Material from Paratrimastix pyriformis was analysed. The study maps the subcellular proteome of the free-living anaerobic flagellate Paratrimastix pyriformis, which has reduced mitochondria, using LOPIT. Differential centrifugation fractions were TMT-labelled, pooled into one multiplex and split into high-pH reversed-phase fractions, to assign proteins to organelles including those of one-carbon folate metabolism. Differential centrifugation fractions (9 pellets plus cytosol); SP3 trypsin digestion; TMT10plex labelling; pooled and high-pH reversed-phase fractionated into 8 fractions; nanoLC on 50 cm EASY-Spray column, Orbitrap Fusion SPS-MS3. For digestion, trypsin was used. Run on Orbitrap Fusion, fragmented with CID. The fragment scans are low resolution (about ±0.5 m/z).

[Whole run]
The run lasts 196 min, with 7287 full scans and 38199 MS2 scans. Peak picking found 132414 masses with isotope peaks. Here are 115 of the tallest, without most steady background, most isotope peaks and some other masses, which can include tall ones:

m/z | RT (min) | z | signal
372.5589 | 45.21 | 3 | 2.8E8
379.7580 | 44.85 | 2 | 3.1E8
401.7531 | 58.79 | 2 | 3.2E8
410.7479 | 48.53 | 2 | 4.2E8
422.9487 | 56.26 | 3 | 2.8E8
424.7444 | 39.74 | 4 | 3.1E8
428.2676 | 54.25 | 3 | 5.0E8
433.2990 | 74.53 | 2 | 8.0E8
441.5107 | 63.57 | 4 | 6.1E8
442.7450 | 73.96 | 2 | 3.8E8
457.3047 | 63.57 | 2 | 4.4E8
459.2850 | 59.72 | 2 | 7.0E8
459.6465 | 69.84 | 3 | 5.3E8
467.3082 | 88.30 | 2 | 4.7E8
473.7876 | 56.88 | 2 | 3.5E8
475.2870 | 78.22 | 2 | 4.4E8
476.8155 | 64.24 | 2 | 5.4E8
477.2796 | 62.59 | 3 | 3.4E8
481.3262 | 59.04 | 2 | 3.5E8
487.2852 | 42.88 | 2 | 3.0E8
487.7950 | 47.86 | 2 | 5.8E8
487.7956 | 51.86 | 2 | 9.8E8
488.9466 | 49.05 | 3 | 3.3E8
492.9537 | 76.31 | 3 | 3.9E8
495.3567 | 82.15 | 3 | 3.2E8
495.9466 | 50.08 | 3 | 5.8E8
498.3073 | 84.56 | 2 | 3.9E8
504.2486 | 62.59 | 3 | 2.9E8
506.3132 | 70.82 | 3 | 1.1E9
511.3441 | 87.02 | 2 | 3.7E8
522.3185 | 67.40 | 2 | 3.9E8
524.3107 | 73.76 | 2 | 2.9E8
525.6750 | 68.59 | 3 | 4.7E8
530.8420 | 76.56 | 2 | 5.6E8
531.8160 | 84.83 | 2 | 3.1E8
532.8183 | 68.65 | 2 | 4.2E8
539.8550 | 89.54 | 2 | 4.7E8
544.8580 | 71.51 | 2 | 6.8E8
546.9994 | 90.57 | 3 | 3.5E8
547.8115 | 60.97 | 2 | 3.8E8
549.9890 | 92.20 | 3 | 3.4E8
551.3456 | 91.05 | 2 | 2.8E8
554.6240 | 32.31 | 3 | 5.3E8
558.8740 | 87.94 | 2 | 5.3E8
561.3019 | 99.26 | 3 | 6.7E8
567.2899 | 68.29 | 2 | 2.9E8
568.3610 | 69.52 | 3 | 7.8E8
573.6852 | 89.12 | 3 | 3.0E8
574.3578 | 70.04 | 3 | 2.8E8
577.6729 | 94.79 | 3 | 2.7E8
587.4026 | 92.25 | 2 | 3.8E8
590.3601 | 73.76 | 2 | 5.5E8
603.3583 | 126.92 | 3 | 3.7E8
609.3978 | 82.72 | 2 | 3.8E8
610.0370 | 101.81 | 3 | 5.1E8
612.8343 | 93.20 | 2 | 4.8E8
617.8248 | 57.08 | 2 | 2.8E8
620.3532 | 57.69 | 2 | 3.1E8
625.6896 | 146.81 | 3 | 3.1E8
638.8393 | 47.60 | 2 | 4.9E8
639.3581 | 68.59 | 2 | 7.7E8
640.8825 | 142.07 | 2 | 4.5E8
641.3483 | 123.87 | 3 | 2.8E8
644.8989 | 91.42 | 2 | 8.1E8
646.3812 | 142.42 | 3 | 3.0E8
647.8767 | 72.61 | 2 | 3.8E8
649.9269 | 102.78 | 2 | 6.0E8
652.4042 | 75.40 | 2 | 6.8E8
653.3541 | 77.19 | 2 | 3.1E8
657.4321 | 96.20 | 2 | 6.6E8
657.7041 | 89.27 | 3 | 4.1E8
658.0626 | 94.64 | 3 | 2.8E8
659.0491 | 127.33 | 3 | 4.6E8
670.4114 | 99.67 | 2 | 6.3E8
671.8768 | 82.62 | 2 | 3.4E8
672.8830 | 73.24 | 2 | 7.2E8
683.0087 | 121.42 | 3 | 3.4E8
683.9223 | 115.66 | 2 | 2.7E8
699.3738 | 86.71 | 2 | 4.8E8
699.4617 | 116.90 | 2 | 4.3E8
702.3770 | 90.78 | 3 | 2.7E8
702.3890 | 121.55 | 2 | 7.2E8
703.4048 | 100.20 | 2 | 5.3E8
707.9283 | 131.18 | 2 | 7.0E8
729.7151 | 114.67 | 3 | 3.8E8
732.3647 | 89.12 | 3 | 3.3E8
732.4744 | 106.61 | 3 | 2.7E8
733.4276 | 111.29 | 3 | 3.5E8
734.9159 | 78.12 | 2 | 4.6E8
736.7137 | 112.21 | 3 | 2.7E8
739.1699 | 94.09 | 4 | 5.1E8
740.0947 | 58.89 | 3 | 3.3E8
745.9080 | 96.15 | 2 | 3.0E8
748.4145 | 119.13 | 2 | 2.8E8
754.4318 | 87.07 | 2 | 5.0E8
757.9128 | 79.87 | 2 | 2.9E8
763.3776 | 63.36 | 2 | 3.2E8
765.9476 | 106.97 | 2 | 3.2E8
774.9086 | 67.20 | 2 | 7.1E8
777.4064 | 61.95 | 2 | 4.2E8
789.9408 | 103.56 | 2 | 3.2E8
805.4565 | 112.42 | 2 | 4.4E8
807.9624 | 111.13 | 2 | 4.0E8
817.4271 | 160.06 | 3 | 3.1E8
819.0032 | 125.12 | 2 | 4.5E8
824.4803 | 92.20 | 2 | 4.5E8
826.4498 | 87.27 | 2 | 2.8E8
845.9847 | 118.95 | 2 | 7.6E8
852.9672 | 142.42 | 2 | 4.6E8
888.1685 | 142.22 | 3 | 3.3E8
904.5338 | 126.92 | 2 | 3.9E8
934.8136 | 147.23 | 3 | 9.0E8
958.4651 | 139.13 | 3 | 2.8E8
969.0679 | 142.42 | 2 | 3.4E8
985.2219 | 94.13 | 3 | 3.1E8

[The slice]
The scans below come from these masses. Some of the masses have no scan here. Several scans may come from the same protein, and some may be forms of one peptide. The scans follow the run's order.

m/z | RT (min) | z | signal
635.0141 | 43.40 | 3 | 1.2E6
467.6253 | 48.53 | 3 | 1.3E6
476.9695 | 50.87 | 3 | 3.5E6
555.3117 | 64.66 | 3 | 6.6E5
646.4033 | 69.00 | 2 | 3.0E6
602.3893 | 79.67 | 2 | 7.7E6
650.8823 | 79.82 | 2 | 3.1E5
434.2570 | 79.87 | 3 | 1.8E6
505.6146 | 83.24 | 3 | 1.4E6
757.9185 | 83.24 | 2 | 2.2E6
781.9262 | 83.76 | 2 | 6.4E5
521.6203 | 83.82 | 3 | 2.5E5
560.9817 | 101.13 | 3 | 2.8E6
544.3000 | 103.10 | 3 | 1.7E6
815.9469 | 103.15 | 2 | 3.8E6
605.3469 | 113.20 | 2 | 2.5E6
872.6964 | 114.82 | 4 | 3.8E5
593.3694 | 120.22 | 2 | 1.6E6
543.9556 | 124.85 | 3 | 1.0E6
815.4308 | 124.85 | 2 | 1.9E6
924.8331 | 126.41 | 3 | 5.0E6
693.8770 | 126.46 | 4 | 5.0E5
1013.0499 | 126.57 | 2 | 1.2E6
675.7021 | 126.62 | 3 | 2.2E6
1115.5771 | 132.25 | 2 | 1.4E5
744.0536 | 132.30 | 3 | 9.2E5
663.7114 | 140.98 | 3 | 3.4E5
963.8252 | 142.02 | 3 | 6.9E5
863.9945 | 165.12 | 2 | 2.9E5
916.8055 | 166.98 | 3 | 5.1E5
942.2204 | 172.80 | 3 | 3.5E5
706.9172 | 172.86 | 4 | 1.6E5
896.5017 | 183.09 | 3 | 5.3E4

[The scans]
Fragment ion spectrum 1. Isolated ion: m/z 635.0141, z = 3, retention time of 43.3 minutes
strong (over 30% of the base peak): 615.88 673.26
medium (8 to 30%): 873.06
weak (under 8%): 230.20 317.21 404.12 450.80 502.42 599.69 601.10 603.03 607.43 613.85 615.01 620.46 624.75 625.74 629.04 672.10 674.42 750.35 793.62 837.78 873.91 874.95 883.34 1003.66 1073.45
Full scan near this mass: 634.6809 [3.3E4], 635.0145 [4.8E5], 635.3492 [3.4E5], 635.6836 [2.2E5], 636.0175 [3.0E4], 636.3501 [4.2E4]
Leading candidate: (tmt)-SSPGDARPPSATSSK(tmt) (confidence 90%)
From: ATP-binding cassette sub-family A member 1 (PAPYR_655, A0ABQ8UU58)
Peaks accounted for: 615.88 [y10++] | 673.26 [b5 or y11++] | 502.42 [y8++] | 1003.66 [y8] | 450.80 [b7++] | 750.35 [y13++] | 629.04 [precursor-H2O+++] | 404.12 [b2]

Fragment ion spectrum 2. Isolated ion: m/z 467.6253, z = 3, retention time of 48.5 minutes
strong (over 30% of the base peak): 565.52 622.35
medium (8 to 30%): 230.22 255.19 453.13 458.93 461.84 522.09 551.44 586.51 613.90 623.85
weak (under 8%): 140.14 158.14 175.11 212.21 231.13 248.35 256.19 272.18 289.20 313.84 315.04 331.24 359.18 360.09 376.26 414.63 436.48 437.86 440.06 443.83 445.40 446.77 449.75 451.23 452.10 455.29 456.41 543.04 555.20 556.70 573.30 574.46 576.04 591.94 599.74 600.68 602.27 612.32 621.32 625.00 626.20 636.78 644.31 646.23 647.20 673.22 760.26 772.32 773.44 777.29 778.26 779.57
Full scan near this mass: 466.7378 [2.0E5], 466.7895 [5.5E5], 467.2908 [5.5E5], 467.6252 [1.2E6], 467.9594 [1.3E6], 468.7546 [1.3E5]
Leading candidate: (tmt)-ELTAQK(tmt)PR (confidence 75%); something else (confidence 25%)
From: Kinesin-like protein (PAPYR_8647, A0ABQ8UA72), if the peptide is right
Peaks accounted for: 565.52 [b6++] | 461.84 [precursor-H2O+++] | 522.09 [y7++] | 613.90 [b7++] | 255.19 [y2-NH3] | 359.18 [b1] | 272.18 [y2] | 573.30 [b3] | 175.11 [y1] | 644.31 [b4] | 772.32 [b5] | 158.14 [y1-NH3] | 360.09 [b1 13C] | 773.44 [b5 13C]

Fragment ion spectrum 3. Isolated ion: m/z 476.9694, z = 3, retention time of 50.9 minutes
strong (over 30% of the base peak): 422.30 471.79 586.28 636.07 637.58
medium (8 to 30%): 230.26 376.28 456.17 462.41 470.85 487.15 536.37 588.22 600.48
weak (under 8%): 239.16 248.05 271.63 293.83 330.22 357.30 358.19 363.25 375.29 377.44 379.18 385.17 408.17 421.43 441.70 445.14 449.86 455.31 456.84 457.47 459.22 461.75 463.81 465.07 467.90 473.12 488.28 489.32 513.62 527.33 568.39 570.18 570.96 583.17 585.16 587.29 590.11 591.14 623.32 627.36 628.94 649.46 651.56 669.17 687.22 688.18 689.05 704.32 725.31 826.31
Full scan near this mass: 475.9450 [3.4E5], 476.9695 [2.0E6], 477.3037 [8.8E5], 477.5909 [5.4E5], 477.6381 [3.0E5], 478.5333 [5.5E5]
Leading candidate: (tmt)-QETVRPLK(tmt) (confidence 99%)
From: Uncharacterized protein (PAPYR_2189, A0ABQ8URW7)
Peaks accounted for: 422.30 [b5++] | 586.28 [y3] | 471.79 [y6++] | 536.37 [y7++] | 376.28 [y1] | 487.15 [b2] | 588.22 [b3] | 687.22 [b4] | 587.29 [y3 13C] | 570.18 [b3-H2O] | 459.22 [a2] | 489.32 [y2] | 688.18 [b4 13C] | 377.44 [y1 13C] | 488.28 [b2 13C]

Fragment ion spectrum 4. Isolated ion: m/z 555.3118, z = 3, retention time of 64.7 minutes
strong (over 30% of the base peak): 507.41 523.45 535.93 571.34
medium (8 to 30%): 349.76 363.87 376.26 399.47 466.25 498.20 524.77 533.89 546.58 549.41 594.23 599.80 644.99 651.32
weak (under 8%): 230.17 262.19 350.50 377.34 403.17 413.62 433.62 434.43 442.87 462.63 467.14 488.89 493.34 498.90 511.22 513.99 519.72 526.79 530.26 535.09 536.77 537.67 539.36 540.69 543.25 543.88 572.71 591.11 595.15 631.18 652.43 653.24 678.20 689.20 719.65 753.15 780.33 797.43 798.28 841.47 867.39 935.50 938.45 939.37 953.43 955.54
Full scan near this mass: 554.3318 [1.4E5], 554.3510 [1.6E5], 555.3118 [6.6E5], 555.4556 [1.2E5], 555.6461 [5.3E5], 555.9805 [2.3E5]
Leading candidate: (tmt)-VHPYASEGAFK(tmt) (confidence 99%)
From: Heat shock 70 kDa protein 14 (PAPYR_6858, A0ABQ8UEE5)
Peaks accounted for: 523.45 [y2] | 535.93 [b8++] | 507.41 [b7++] | 571.34 [b9++] | 651.32 [y4] | 399.47 [b5++] | 376.26 [y1] | 644.99 [b10++] | 498.20 [b7-H2O++] | 466.25 [b2] | 549.41 [precursor-H2O+++] | 599.80 [y9++] | 363.87 [b4++] | 594.23 [y3] | 442.87 [b6++] | 867.39 [y6] | 377.34 [y1 13C] | 938.45 [y7] | 652.43 [y4 13C] | 780.33 [y5] | 467.14 [b2 13C] | 595.15 [y3 13C] | 797.43 [b5] | 262.19 [y2++] | 939.37 [y7 13C]

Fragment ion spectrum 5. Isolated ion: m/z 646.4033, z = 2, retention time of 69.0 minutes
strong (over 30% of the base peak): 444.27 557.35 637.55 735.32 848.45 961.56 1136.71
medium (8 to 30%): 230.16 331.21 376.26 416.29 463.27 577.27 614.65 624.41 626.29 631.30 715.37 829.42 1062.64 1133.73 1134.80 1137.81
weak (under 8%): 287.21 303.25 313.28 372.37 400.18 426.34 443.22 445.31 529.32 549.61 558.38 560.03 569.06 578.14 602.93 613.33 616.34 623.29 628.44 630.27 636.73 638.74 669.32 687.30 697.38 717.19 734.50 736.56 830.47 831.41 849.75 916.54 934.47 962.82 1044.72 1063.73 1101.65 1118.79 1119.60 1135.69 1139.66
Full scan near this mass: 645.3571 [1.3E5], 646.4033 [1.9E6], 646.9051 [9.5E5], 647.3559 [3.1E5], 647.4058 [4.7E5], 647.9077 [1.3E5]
Leading candidate: (tmt)-TILSANSK(tmt) (confidence 99%)
From: Heat shock 70 kDa protein 14 (PAPYR_6858, A0ABQ8UEE5)
Peaks accounted for: 637.55 [precursor-H2O++] | 735.32 [y5] | 848.45 [y6] | 557.35 [b3] | 444.27 [b2] | 961.56 [y7] | 331.21 [b1] | 577.27 [y3] | 463.27 [y2] | 715.37 [b5] | 829.42 [b6] | 376.26 [y1] | 416.29 [a2] | 631.30 [y4-NH3] | 626.29 [b4-H2O] | 916.54 [b7] | 426.34 [b2-H2O] | 697.38 [b5-H2O] | 529.32 [a3] | 303.25 [a1] | 630.27 [y4-H2O] | 558.38 [b3 13C] | 578.14 [y3 13C]

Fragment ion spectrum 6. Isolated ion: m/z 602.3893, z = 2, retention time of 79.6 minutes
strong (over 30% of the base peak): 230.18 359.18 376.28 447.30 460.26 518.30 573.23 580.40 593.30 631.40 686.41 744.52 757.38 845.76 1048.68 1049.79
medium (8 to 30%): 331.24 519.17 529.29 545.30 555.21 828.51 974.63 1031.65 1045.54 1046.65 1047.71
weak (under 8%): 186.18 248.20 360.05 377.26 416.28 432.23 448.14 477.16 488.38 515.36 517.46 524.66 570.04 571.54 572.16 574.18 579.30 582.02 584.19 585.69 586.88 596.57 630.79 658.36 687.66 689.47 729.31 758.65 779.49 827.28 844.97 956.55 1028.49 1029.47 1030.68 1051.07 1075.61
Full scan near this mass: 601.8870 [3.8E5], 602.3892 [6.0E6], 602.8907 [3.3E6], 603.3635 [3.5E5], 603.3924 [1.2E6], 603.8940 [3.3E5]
Leading candidate: (tmt)-ETLLAAK(tmt) (confidence 99%)
From: Heat shock 70 kDa protein 14 (PAPYR_6858, A0ABQ8UEE5)
Peaks accounted for: 518.30 [y3] | 686.41 [b4] | 631.40 [y4] | 573.23 [b3] | 593.30 [precursor-H2O++] | 447.30 [y2] | 376.28 [y1] | 757.38 [b5] | 359.18 [b1] | 744.52 [y5] | 460.26 [b2] | 828.51 [b6] | 545.30 [a3] | 331.24 [a1] | 555.21 [b3-H2O] | 519.17 [y3 13C] | 574.18 [b3 13C] | 377.26 [y1 13C] | 448.14 [y2 13C] | 432.23 [a2] | 360.05 [b1 13C]

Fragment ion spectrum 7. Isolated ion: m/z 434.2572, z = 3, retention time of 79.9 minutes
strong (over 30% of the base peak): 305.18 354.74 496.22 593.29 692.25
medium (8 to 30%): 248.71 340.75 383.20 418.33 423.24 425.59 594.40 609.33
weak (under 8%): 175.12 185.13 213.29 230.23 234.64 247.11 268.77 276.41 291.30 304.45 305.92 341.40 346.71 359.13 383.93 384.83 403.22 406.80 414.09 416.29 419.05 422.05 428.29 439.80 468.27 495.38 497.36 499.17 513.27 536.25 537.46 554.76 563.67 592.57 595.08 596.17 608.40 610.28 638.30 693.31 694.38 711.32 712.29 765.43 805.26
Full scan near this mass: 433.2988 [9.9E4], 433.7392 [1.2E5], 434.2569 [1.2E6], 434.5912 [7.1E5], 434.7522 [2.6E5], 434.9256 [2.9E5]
Leading candidate: (tmt)-EHLRLYGAL (confidence 90%)
From: ATP-binding cassette sub-family A member 1 (PAPYR_655, A0ABQ8UU58)
Peaks accounted for: 305.18 [b3++] | 496.22 [b2] | 692.25 [y6] | 383.20 [b4++] | 609.33 [b3] | 423.24 [y4] | 248.71 [b2++] | 536.25 [y5] | 497.36 [b2 13C] | 346.71 [y6++] | 693.31 [y6 13C] | 403.22 [y7++] | 428.29 [precursor-H2O+++] | 185.13 [y2-H2O] | 610.28 [b3 13C] | 359.13 [b1] | 765.43 [b4]

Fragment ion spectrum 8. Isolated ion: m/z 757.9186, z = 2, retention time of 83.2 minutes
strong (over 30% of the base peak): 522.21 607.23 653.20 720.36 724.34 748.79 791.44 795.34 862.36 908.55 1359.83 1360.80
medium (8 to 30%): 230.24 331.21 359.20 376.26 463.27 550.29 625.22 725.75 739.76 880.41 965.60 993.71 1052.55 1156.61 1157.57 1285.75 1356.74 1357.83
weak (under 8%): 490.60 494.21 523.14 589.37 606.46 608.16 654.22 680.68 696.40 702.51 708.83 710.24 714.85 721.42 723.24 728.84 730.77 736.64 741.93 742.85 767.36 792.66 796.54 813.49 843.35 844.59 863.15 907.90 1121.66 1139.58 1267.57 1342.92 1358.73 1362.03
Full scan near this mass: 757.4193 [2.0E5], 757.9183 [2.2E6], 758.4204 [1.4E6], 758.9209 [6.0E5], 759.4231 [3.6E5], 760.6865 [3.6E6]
Leading candidate: (tmt)-EYMAAIGSSK(tmt) (confidence 99%)
From: Poly(A) RNA polymerase mitochondrial-like central palm domain-containing protein (PAPYR_9009, A0ABQ8UF20)
Peaks accounted for: 607.23 [y4] | 795.34 [b5] | 908.55 [b6] | 724.34 [b4] | 720.36 [y5] | 653.20 [b3] | 791.44 [y6] | 862.36 [y7] | 522.21 [b2] | 748.79 [precursor-H2O++] | 1156.61 [y9] | 993.71 [y8] | 359.20 [b1] | 550.29 [y3] | 965.60 [b7] | 1157.57 [y9 13C] | 376.26 [y1] | 463.27 [y2] | 1052.55 [b8] | 331.21 [a1] | 880.41 [a6] | 625.22 [a3] | 696.40 [a4] | 494.21 [a2] | 721.42 [y5 13C] | 1121.66 [b9-H2O] | 608.16 [y4 13C] | 796.54 [b5 13C] | 844.59 [y7-H2O] | 767.36 [a5] | 654.22 [b3 13C] | 523.14 [b2 13C] | 702.51 [y5-H2O] | 589.37 [y4-H2O]

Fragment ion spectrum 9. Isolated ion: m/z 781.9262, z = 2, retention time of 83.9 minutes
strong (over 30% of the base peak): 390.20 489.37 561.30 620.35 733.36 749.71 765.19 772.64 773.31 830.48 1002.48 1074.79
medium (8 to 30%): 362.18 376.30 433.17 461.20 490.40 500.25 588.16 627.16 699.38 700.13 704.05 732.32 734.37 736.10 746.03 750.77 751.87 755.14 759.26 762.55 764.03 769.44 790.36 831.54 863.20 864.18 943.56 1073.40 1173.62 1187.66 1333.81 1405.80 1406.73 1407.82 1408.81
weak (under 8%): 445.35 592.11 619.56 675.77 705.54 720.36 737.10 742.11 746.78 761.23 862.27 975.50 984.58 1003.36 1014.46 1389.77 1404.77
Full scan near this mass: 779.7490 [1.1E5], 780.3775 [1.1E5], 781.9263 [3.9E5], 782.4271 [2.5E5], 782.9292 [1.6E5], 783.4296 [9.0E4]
Leading candidate: (tmt)-C(cam)VMLGPDAGGK(tmt) (confidence 99%)
From: ADP-ribosylation factor 4 (PAPYR_323, A0ABQ8V0A8)
Peaks accounted for: 830.48 [y7] | 561.30 [y4] | 733.36 [b4] | 772.64 [precursor-H2O++] | 1002.48 [b7] | 620.35 [b3] | 1074.79 [y9] | 489.37 [b2] | 390.20 [b1] | 943.56 [y8] | 790.36 [b5] | 1173.62 [y10] | 362.18 [a1] | 1187.66 [b10] | 433.17 [y2] | 376.30 [y1] | 734.37 [b4 13C] | 461.20 [a2] | 831.54 [y7 13C] | 1073.40 [b8] | 705.54 [a4] | 1003.36 [b7 13C] | 984.58 [b7-H2O]

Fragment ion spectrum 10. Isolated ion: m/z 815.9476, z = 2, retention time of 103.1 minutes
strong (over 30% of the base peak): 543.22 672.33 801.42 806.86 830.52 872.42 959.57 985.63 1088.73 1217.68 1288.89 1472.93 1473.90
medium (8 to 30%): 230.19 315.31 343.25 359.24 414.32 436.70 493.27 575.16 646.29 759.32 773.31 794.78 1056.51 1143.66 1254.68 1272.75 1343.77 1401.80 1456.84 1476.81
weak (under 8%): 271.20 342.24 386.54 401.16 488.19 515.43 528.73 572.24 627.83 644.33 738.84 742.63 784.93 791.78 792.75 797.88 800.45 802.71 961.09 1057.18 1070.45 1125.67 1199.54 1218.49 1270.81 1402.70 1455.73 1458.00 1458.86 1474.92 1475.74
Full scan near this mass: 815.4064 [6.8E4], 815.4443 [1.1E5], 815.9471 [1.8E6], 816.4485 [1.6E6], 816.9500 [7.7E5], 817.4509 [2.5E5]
Leading candidate: (tmt)-IAEEEALASEAIR (confidence 99%)
From: ATP-binding cassette sub-family A member 1 (PAPYR_655, A0ABQ8UU58)
Peaks accounted for: 1288.89 [y12] | 1088.73 [y10] | 872.42 [b6] | 830.52 [y8] | 806.86 [precursor-H2O++] | 801.42 [b5] | 959.57 [y9] | 985.63 [b7] | 543.22 [b3] | 672.33 [b4] | 1217.68 [y11] | 343.25 [b1] | 1056.51 [b8] | 646.29 [y6] | 414.32 [b2] | 1343.77 [b11] | 315.31 [a1] | 359.24 [y3] | 759.32 [y7] | 1272.75 [b10] | 1254.68 [b10-H2O] | 1456.84 [b12] | 1143.66 [b9] | 575.16 [y5] | 773.31 [a5] | 515.43 [a3] | 644.33 [a4] | 1070.45 [y10-H2O] | 1199.54 [y11-H2O] | 342.24 [y3-NH3] | 1218.49 [y11 13C] | 1270.81 [y12-H2O] | 1125.67 [b9-H2O] | 488.19 [y4] | 1458.00 [b12 13C] | 271.20 [y2-NH3]

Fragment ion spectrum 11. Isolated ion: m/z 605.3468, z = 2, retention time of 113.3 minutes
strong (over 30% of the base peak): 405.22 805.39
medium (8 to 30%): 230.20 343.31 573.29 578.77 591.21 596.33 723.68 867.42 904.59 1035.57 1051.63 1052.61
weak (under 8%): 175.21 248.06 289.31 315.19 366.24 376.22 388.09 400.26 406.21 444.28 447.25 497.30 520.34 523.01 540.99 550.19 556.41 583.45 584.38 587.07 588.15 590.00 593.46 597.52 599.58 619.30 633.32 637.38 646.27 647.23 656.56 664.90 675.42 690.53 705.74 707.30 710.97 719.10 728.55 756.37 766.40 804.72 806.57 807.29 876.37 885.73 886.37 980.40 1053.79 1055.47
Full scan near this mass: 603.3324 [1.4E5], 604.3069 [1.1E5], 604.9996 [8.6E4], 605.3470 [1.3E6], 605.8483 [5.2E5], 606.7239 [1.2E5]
Leading candidate: (tmt)-ITFVDVMR (confidence 99%)
From: Phosphoinositide phospholipase C (PAPYR_2816, A0ABQ8UP53)
Peaks accounted for: 805.39 [b5] | 405.22 [y3] | 867.42 [y7] | 904.59 [b6] | 1035.57 [b7] | 596.33 [precursor-H2O++] | 343.31 [b1] | 591.21 [b3] | 573.29 [b3-H2O] | 766.40 [y6] | 806.57 [b5 13C] | 315.19 [a1] | 690.53 [b4] | 520.34 [y4] | 444.28 [b2] | 406.21 [y3 13C] | 175.21 [y1] | 619.30 [y5]

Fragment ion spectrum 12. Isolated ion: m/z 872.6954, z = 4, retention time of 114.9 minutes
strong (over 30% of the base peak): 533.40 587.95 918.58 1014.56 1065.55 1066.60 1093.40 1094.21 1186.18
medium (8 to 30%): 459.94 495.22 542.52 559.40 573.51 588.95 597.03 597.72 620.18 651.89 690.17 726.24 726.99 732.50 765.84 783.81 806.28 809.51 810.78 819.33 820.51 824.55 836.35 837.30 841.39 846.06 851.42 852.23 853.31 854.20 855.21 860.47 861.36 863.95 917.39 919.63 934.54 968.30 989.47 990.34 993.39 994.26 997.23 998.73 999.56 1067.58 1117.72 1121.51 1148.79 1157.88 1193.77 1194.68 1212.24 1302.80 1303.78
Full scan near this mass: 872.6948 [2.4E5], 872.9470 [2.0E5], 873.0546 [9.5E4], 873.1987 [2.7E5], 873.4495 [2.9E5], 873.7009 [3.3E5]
Leading candidate: (tmt)-FEAIEVAQGQPEGADQQPAVQPPSAAQEPIR (confidence 90%)
From: Phosphoinositide phospholipase C (PAPYR_2816, A0ABQ8UP53)
Peaks accounted for: 533.40 [y10++] | 1065.55 [y10] | 1066.60 [y10 13C] | 1186.18 [y23++] | 1014.56 [b17++] | 918.58 [b6] | 1093.40 [y21++] | 587.95 [b9++] | 1302.80 [b10] | 819.33 [b5] | 1303.78 [b10 13C] | 1193.77 [y11] | 919.63 [b6 13C] | 989.47 [b7] | 1194.68 [y11 13C] | 990.34 [b7 13C] | 968.30 [y9] | 1117.72 [b8] | 1157.88 [y22++] | 1212.24 [b21++] | 820.51 [b5 13C]

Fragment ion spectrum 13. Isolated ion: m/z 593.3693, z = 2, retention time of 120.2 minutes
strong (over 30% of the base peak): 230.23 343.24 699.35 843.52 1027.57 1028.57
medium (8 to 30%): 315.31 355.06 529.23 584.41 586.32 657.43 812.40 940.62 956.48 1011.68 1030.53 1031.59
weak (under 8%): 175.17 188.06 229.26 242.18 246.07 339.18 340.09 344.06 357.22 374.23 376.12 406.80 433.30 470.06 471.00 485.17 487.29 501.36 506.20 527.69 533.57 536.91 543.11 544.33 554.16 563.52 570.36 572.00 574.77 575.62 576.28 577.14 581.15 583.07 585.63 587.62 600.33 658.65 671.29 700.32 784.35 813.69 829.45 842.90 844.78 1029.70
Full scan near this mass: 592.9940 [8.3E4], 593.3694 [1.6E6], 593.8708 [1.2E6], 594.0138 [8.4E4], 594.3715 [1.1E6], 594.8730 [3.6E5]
Leading candidate: (tmt)-IWGLLQAR (confidence 99%)
From: ATP-binding cassette sub-family A member 1 (PAPYR_655, A0ABQ8UU58)
Peaks accounted for: 843.52 [y7] | 343.24 [b1] | 699.35 [b4] | 812.40 [b5] | 657.43 [y6] | 940.62 [b6] | 584.41 [precursor-H2O++] | 315.31 [a1] | 1011.68 [b7] | 586.32 [b3] | 529.23 [b2] | 229.26 [y2-NH3] | 487.29 [y4] | 175.17 [y1] | 600.33 [y5] | 700.32 [b4 13C] | 501.36 [a2] | 357.22 [y3-NH3] | 374.23 [y3]

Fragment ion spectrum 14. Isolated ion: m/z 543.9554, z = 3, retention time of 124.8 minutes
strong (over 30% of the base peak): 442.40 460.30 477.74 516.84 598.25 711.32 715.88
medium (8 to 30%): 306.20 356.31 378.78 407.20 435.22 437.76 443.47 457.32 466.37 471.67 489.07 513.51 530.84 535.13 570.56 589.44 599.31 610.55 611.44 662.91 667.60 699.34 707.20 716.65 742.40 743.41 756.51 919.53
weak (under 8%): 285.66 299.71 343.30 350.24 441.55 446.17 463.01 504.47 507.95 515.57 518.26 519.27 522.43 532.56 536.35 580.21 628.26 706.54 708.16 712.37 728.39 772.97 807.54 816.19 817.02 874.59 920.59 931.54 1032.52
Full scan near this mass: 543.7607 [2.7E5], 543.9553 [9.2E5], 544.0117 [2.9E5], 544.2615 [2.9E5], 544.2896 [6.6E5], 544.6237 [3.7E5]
Leading candidate: (tmt)-NLLEGYIYEMR (confidence 99%)
From: Heat shock 70 kDa protein 14 (PAPYR_6858, A0ABQ8UEE5)
Peaks accounted for: 598.25 [y4] | 516.84 [b7++] | 460.30 [b6++] | 711.32 [y5] | 919.53 [b6] | 756.51 [b5] | 435.22 [y3] | 356.31 [y5++] | 599.31 [y4 13C] | 699.34 [b4] | 466.37 [y7++] | 530.84 [y8++] | 589.44 [b8-H2O++] | 378.78 [b5++] | 662.91 [b9++] | 306.20 [y2] | 457.32 [b2] | 437.76 [y6++] | 507.95 [b7-H2O++] | 920.59 [b6 13C] | 931.54 [y7] | 712.37 [y5 13C] | 1032.52 [b7] | 728.39 [b10++] | 580.21 [y4-H2O] | 299.71 [y4++]

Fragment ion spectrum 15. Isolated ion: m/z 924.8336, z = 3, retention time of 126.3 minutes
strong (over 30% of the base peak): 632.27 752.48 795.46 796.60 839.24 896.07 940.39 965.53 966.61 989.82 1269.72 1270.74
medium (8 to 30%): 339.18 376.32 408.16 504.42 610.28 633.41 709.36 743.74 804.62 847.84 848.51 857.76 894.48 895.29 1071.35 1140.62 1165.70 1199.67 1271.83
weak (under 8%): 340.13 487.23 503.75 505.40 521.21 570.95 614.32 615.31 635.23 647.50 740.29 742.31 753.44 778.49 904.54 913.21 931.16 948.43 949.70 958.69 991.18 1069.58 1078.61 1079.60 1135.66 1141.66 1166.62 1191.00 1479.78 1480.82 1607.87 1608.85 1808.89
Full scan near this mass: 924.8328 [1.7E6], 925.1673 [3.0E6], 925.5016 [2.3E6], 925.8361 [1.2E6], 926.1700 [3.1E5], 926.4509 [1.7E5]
Leading candidate: (tmt)-LVGDQDPDAEPLQSIAVYQQK(tmt) (confidence 99%)
From: Heat shock 70 kDa protein 14 (PAPYR_6858, A0ABQ8UEE5)
Peaks accounted for: 1269.72 [b10] | 1270.74 [b10 13C] | 795.46 [y4] | 940.39 [b16++] | 989.82 [b17++] | 965.53 [y6] | 839.24 [b14-H2O++] | 966.61 [y6 13C] | 752.48 [y11++] | 796.60 [y4 13C] | 632.27 [y3] | 1071.35 [b18++ or y17-H2O++] | 857.76 [b6] | 894.48 [y5] | 504.42 [y2] | 376.32 [y1] | 847.84 [b14++] | 1140.62 [b9] | 633.41 [y3 13C] | 743.74 [y11-H2O++] | 804.62 [b13++] | 1165.70 [y8] | 1141.66 [b9 13C] | 778.49 [y4-NH3] | 1078.61 [y7] | 615.31 [y3-NH3] | 904.54 [b15++] | 1166.62 [y8 13C] | 505.40 [y2 13C] | 1479.78 [b12] | 1069.58 [b8] | 1079.60 [y7 13C] | 742.31 [b5] | 740.29 [b12++] | 647.50 [y9++] | 958.69 [y15++] | 1608.85 [b13 13C] | 949.70 [y15-H2O++] | 635.23 [b10++] | 1607.87 [b13] | 931.16 [b16-H2O++]

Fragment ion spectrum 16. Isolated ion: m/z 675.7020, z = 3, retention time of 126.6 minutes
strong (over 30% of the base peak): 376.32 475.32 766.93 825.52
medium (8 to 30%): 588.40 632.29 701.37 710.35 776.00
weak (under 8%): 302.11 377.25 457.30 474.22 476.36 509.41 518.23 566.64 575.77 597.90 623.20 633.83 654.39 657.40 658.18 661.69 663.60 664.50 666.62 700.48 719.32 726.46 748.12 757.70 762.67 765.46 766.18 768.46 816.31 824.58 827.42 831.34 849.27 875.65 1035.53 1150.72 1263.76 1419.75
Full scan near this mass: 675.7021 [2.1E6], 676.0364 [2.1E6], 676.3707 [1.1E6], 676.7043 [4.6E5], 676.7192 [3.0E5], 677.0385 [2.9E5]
Leading candidate: (tmt)-SASDGTTWDLSSLVK(tmt) (confidence 99%)
From: Uncharacterized protein (PAPYR_2189, A0ABQ8URW7)
Peaks accounted for: 766.93 [b13-H2O++ or y12-H2O++] | 475.32 [y2 or b3] | 825.52 [b14++] | 376.32 [y1] | 632.29 [b10++] | 776.00 [y12++ or b13++] | 710.35 [b12-H2O++] | 588.40 [y3] | 575.77 [b9++] | 762.67 [y5] | 849.27 [b7] | 1150.72 [b9] | 377.25 [y1 13C] | 719.32 [b12++] | 1419.75 [b12-H2O] | 1035.53 [b8] | 623.20 [b10-H2O++] | 509.41 [b8-H2O++] | 816.31 [b14-H2O++]

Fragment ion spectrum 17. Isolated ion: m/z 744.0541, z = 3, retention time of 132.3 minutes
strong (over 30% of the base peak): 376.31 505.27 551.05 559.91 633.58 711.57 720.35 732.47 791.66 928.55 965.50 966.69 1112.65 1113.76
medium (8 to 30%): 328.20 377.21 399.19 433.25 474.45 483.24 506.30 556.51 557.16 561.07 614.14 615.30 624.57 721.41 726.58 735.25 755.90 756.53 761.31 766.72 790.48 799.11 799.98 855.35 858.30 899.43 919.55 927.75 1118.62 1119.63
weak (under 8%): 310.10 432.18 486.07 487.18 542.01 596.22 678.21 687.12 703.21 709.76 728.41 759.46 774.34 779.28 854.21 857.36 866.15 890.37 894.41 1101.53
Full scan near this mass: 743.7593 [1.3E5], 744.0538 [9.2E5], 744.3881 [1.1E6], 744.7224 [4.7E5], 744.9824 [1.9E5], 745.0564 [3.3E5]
Leading candidate: (tmt)-WTFDSVFPTEASQEK(tmt) (confidence 99%)
From: Kinesin-like protein (PAPYR_8647, A0ABQ8UA72)
Peaks accounted for: 559.91 [y8++] | 1112.65 [b7] | 633.58 [y9++ or y3] | 505.27 [y2] | 376.31 [y1] | 720.35 [y4 or b10++] | 965.50 [b6] | 711.57 [b10-H2O++] | 791.66 [y5] | 755.90 [b11++] | 506.30 [y2 13C] | 1118.62 [y8] | 624.57 [y9-H2O++] | 726.58 [y11++] | 1119.63 [y8 13C] | 615.30 [y3-H2O] | 377.21 [y1 13C] | 557.16 [b7++] | 761.31 [b4-H2O] | 790.48 [b12-H2O++] | 857.36 [y13++] | 779.28 [b4]

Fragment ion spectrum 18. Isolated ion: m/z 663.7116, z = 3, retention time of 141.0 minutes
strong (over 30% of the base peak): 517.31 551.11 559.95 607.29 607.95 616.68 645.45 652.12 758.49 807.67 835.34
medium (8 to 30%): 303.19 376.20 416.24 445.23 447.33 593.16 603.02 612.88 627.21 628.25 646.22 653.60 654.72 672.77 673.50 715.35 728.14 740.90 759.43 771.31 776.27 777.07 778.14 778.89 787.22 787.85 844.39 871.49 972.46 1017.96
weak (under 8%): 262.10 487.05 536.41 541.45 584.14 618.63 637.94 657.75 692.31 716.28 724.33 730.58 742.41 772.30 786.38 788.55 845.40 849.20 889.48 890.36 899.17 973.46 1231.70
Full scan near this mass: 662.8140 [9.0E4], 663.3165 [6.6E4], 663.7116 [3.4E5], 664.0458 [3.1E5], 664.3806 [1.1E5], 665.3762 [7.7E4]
Leading candidate: (tmt)-SATTADLQTILQTLQR (confidence 99%)
From: Heat shock 70 kDa protein 14 (PAPYR_6858, A0ABQ8UEE5)
Peaks accounted for: 607.29 [y10++ or b10-H2O++] | 551.11 [y9++] | 559.95 [b9++] | 758.49 [y6] | 517.31 [y4] | 616.68 [b10++] | 645.45 [y5] | 759.43 [y6 13C] | 303.19 [y2] | 445.23 [b7++] | 787.85 [b13++] | 972.46 [y8] | 416.24 [y3] | 871.49 [y7] | 776.27 [b6] | 672.77 [b11++] | 844.39 [b14++] | 728.14 [b12-H2O++] | 657.75 [precursor-H2O+++] | 487.05 [y8++] | 973.46 [y8 13C] | 889.48 [b7] | 1231.70 [b10] | 899.17 [b15-H2O++]

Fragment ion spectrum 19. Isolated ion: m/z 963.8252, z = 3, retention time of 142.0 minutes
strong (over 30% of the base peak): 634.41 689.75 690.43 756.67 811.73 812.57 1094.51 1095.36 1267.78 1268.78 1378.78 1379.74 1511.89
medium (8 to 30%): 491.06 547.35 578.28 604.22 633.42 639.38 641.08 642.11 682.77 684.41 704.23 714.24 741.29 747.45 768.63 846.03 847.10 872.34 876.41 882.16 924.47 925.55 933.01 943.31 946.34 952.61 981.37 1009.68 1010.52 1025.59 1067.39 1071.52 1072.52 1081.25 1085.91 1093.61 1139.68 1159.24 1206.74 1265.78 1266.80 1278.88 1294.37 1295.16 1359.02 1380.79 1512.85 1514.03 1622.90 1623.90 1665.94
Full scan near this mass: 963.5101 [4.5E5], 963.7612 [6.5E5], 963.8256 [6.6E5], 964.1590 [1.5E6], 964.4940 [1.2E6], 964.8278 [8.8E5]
Leading candidate: (tmt)-LGGAIDPATNQPFPPLQAMYSGQMR (confidence 99%)
From: Heat shock 70 kDa protein 14 (PAPYR_6858, A0ABQ8UEE5)
Peaks accounted for: 756.67 [b13++ or b6] | 634.41 [b11++] | 689.75 [y12++] | 1378.78 [y12] | 1267.78 [b11] | 1379.74 [y12 13C] | 1268.78 [b11 13C] | 1511.89 [b13] | 811.73 [y14++] | 1512.85 [b13 13C] | 578.28 [y5] | 741.29 [y6] | 1623.90 [y14 13C] | 1622.90 [y14] | 1025.59 [b9] | 943.31 [y8] | 1009.68 [b18++] | 747.45 [b13-H2O++] | 1139.68 [b10] | 876.41 [y15++] | 933.01 [y16++] | 1071.52 [y9] | 872.34 [y7]

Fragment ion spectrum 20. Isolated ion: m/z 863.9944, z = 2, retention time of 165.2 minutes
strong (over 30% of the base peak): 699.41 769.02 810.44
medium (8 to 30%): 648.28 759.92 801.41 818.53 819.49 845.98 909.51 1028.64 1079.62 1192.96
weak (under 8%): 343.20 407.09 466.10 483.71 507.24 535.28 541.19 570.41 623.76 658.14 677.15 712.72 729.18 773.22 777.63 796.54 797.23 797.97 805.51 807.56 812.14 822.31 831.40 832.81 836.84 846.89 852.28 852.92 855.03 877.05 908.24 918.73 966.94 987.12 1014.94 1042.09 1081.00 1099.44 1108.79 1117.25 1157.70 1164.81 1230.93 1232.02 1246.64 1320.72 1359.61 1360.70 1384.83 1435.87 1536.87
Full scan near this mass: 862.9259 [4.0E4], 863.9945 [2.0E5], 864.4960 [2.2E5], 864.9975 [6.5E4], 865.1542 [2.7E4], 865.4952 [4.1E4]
Leading candidate: (tmt)-IGGLEPLGLLQDTTA (confidence 99%)
From: Heat shock 70 kDa protein 14 (PAPYR_6858, A0ABQ8UEE5)
Peaks accounted for: 699.41 [b5] | 1028.64 [y10] | 1079.62 [b9] | 801.41 [y8-NH3] | 1192.96 [b10] | 648.28 [y6] | 818.53 [y8] | 909.51 [b7] | 1157.70 [y11] | 343.20 [b1] | 855.03 [precursor-H2O++] | 1320.72 [b11] | 535.28 [y5] | 570.41 [b4] | 1384.83 [y14] | 1435.87 [b12] | 1536.87 [b13] | 796.54 [b6] | 1164.81 [a10] | 407.09 [y4]

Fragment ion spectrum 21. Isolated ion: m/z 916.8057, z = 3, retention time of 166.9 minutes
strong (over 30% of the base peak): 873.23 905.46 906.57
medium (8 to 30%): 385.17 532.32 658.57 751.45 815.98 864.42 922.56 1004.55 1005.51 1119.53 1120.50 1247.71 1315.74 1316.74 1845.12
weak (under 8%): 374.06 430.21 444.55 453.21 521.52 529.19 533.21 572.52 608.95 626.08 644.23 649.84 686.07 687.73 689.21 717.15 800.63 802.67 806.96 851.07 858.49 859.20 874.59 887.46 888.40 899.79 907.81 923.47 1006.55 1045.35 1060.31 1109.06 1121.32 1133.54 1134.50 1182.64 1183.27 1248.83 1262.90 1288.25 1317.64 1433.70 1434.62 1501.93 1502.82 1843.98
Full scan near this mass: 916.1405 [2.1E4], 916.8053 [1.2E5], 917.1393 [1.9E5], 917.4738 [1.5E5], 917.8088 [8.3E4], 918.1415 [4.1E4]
Leading candidate: (tmt)-TIQNN(deam)GFNPVWNEVPFEFPLR (confidence 75%); (tmt)-TIQN(deam)NGFNPVWNEVPFEFPLR (confidence 20%)
From: Phosphoinositide phospholipase C (PAPYR_2816, A0ABQ8UP53)
Peaks accounted for, taking the likeliest candidate: 905.46 [y7] | 873.23 [b13++] | 906.57 [y7 13C] | 1119.53 [b8] | 751.45 [b11++] | 1315.74 [b10] | 532.32 [y4] | 1004.55 [y8] | 1120.50 [b8 13C] | 1247.71 [y10] | 658.57 [b10++] | 1316.74 [b10 13C] | 922.56 [b14++] | 385.17 [y3] | 1843.98 [b14] | 1109.06 [b17++] | 1248.83 [y10 13C] | 888.40 [y7-NH3] | 533.21 [y4 13C] | 1433.70 [y11] | 453.21 [y7++] | 1182.64 [b18++] | 858.49 [b6] | 1434.62 [y11 13C] | 887.46 [y7-H2O] | 1133.54 [y9]

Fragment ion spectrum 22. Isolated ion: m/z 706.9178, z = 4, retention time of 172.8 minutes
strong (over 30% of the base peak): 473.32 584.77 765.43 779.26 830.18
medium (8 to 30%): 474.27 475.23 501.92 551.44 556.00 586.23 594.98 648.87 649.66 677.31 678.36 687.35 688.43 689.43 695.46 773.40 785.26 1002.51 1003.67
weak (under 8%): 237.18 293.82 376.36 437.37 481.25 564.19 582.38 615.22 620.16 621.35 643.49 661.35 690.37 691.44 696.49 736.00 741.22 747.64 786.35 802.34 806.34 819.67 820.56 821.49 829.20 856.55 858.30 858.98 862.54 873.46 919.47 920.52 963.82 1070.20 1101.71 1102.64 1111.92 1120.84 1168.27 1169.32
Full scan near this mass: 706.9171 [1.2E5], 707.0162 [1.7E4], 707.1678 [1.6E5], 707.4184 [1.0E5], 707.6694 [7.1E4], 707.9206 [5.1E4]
Leading candidate: (tmt)-SGTLTLAEVSNLIEGPLNVTLPK(tmt) (confidence 99%)
From: Phosphoinositide phospholipase C (PAPYR_2816, A0ABQ8UP53)
Peaks accounted for: 473.32 [y2] | 765.43 [b13++] | 584.77 [y9++] | 474.27 [y2 13C] | 687.35 [y4] | 648.87 [y10++] | 689.43 [b5] | 586.23 [y3] | 501.92 [b8++] | 594.98 [b10++] | 551.44 [b9++] | 556.00 [y8++] | 1002.51 [b8] | 237.18 [y2++] | 873.46 [b7] | 1101.71 [b9] | 862.54 [y14++] | 376.36 [y1] | 690.37 [b5 13C] | 661.35 [a5]

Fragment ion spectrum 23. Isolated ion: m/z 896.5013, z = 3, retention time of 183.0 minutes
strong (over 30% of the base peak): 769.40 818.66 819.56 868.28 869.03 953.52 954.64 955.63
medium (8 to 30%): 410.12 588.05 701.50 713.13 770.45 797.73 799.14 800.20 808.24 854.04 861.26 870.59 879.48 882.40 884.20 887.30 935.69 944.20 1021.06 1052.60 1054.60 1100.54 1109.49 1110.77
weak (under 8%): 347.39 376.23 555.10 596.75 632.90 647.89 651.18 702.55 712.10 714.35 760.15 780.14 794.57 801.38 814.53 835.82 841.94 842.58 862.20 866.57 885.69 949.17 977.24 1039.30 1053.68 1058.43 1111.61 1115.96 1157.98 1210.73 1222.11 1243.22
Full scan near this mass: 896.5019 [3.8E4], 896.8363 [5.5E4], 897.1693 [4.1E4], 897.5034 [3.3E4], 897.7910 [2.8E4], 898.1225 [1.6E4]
Leading candidate: (tmt)-LQELPDLAWQIVVPSMDFK(tmt) (confidence 90%)
From: ADP-ribosylation factor 4 (PAPYR_323, A0ABQ8V0A8)
Peaks accounted for: 818.66 [b12++] | 953.52 [y6] | 868.28 [b13++] | 954.64 [y6 13C] | 769.40 [y4] | 770.45 [y4 13C] | 1109.49 [b8 or y17++] | 1052.60 [y7] | 882.40 [y13++] | 1100.54 [y17-NH3++ or y17-H2O++] | 1053.68 [y7 13C] | 376.23 [y1] | 632.90 [y9++]

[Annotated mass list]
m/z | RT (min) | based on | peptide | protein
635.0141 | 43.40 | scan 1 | (tmt)-SSPGDARPPSATSSK(tmt) | ATP-binding cassette sub-family A member 1 (A0ABQ8UU58)
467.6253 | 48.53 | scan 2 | (tmt)-ELTAQK(tmt)PR (uncertain) | Kinesin-like protein (A0ABQ8UA72), if the peptide is right
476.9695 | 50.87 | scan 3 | (tmt)-QETVRPLK(tmt) | Uncharacterized protein (A0ABQ8URW7)
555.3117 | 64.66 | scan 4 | (tmt)-VHPYASEGAFK(tmt) | Heat shock 70 kDa protein 14 (A0ABQ8UEE5)
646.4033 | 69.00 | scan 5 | (tmt)-TILSANSK(tmt) | Heat shock 70 kDa protein 14 (A0ABQ8UEE5)
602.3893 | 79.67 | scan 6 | (tmt)-ETLLAAK(tmt) | Heat shock 70 kDa protein 14 (A0ABQ8UEE5)
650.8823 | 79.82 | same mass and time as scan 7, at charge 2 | (tmt)-EHLRLYGAL | ATP-binding cassette sub-family A member 1 (A0ABQ8UU58)
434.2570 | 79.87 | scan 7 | (tmt)-EHLRLYGAL | ATP-binding cassette sub-family A member 1 (A0ABQ8UU58)
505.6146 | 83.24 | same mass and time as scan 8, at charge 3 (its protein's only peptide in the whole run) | (tmt)-EYMAAIGSSK(tmt) | Poly(A) RNA polymerase mitochondrial-like central palm domain-containing protein (A0ABQ8UF20) (rests on one peptide)
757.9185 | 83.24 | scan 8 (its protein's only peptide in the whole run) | (tmt)-EYMAAIGSSK(tmt) | Poly(A) RNA polymerase mitochondrial-like central palm domain-containing protein (A0ABQ8UF20) (rests on one peptide)
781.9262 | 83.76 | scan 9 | (tmt)-C(cam)VMLGPDAGGK(tmt) | ADP-ribosylation factor 4 (A0ABQ8V0A8)
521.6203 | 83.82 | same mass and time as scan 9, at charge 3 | (tmt)-C(cam)VMLGPDAGGK(tmt) | ADP-ribosylation factor 4 (A0ABQ8V0A8)
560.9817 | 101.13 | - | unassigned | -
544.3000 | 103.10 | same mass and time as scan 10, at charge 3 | (tmt)-IAEEEALASEAIR | ATP-binding cassette sub-family A member 1 (A0ABQ8UU58)
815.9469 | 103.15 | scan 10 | (tmt)-IAEEEALASEAIR | ATP-binding cassette sub-family A member 1 (A0ABQ8UU58)
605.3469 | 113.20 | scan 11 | (tmt)-ITFVDVMR | Phosphoinositide phospholipase C (A0ABQ8UP53)
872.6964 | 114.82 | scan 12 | (tmt)-FEAIEVAQGQPEGADQQPAVQPPSAAQEPIR | Phosphoinositide phospholipase C (A0ABQ8UP53)
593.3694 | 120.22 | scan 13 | (tmt)-IWGLLQAR | ATP-binding cassette sub-family A member 1 (A0ABQ8UU58)
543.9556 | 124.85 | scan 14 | (tmt)-NLLEGYIYEMR | Heat shock 70 kDa protein 14 (A0ABQ8UEE5)
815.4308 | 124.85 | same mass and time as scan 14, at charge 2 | (tmt)-NLLEGYIYEMR | Heat shock 70 kDa protein 14 (A0ABQ8UEE5)
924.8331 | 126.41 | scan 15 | (tmt)-LVGDQDPDAEPLQSIAVYQQK(tmt) | Heat shock 70 kDa protein 14 (A0ABQ8UEE5)
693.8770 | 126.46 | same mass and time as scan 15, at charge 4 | (tmt)-LVGDQDPDAEPLQSIAVYQQK(tmt) | Heat shock 70 kDa protein 14 (A0ABQ8UEE5)
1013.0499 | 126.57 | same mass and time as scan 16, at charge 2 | (tmt)-SASDGTTWDLSSLVK(tmt) | Uncharacterized protein (A0ABQ8URW7)
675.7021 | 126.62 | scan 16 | (tmt)-SASDGTTWDLSSLVK(tmt) | Uncharacterized protein (A0ABQ8URW7)
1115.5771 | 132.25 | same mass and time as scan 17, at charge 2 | (tmt)-WTFDSVFPTEASQEK(tmt) | Kinesin-like protein (A0ABQ8UA72)
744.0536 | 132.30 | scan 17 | (tmt)-WTFDSVFPTEASQEK(tmt) | Kinesin-like protein (A0ABQ8UA72)
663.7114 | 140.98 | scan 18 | (tmt)-SATTADLQTILQTLQR | Heat shock 70 kDa protein 14 (A0ABQ8UEE5)
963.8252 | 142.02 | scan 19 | (tmt)-LGGAIDPATNQPFPPLQAMYSGQMR | Heat shock 70 kDa protein 14 (A0ABQ8UEE5)
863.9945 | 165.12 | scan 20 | (tmt)-IGGLEPLGLLQDTTA | Heat shock 70 kDa protein 14 (A0ABQ8UEE5)
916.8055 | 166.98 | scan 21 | (tmt)-TIQNN(deam)GFNPVWNEVPFEFPLR (site uncertain) | Phosphoinositide phospholipase C (A0ABQ8UP53)
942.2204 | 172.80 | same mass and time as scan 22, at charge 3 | (tmt)-SGTLTLAEVSNLIEGPLNVTLPK(tmt) | Phosphoinositide phospholipase C (A0ABQ8UP53)
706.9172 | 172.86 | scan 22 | (tmt)-SGTLTLAEVSNLIEGPLNVTLPK(tmt) | Phosphoinositide phospholipase C (A0ABQ8UP53)
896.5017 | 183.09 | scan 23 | (tmt)-LQELPDLAWQIVVPSMDFK(tmt) | ADP-ribosylation factor 4 (A0ABQ8V0A8)

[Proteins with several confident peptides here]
- Scans 1, 7, 10 and 13: 4 peptides of ATP-binding cassette sub-family A member 1 (PAPYR_655, A0ABQ8UU58). These scans cover residues 548-556, 626-633, 833-845 and 867-881 of its 1825 residues.
- Scans 3 and 16: 2 peptides of Uncharacterized protein (PAPYR_2189, A0ABQ8URW7). These scans cover residues 22-36 and 107-114 of its 188 residues.
- Scans 4, 5, 6, 14, 15, 18, 19 and 20: 8 peptides of Heat shock 70 kDa protein 14 (PAPYR_6858, A0ABQ8UEE5). These scans cover residues 76-100, 186-200, 308-315, 793-803, 833-853, 883-889, 895-905 and 960-975 of its 1232 residues.
- Scans 9 and 23: 2 peptides of ADP-ribosylation factor 4 (PAPYR_323, A0ABQ8V0A8). These scans cover residues 114-124 and 253-271 of its 396 residues.
- Scans 11, 12, 21 and 22: 4 peptides of Phosphoinositide phospholipase C (PAPYR_2816, A0ABQ8UP53). These scans cover residues 160-182, 418-425, 645-675 and 723-743 of its 805 residues.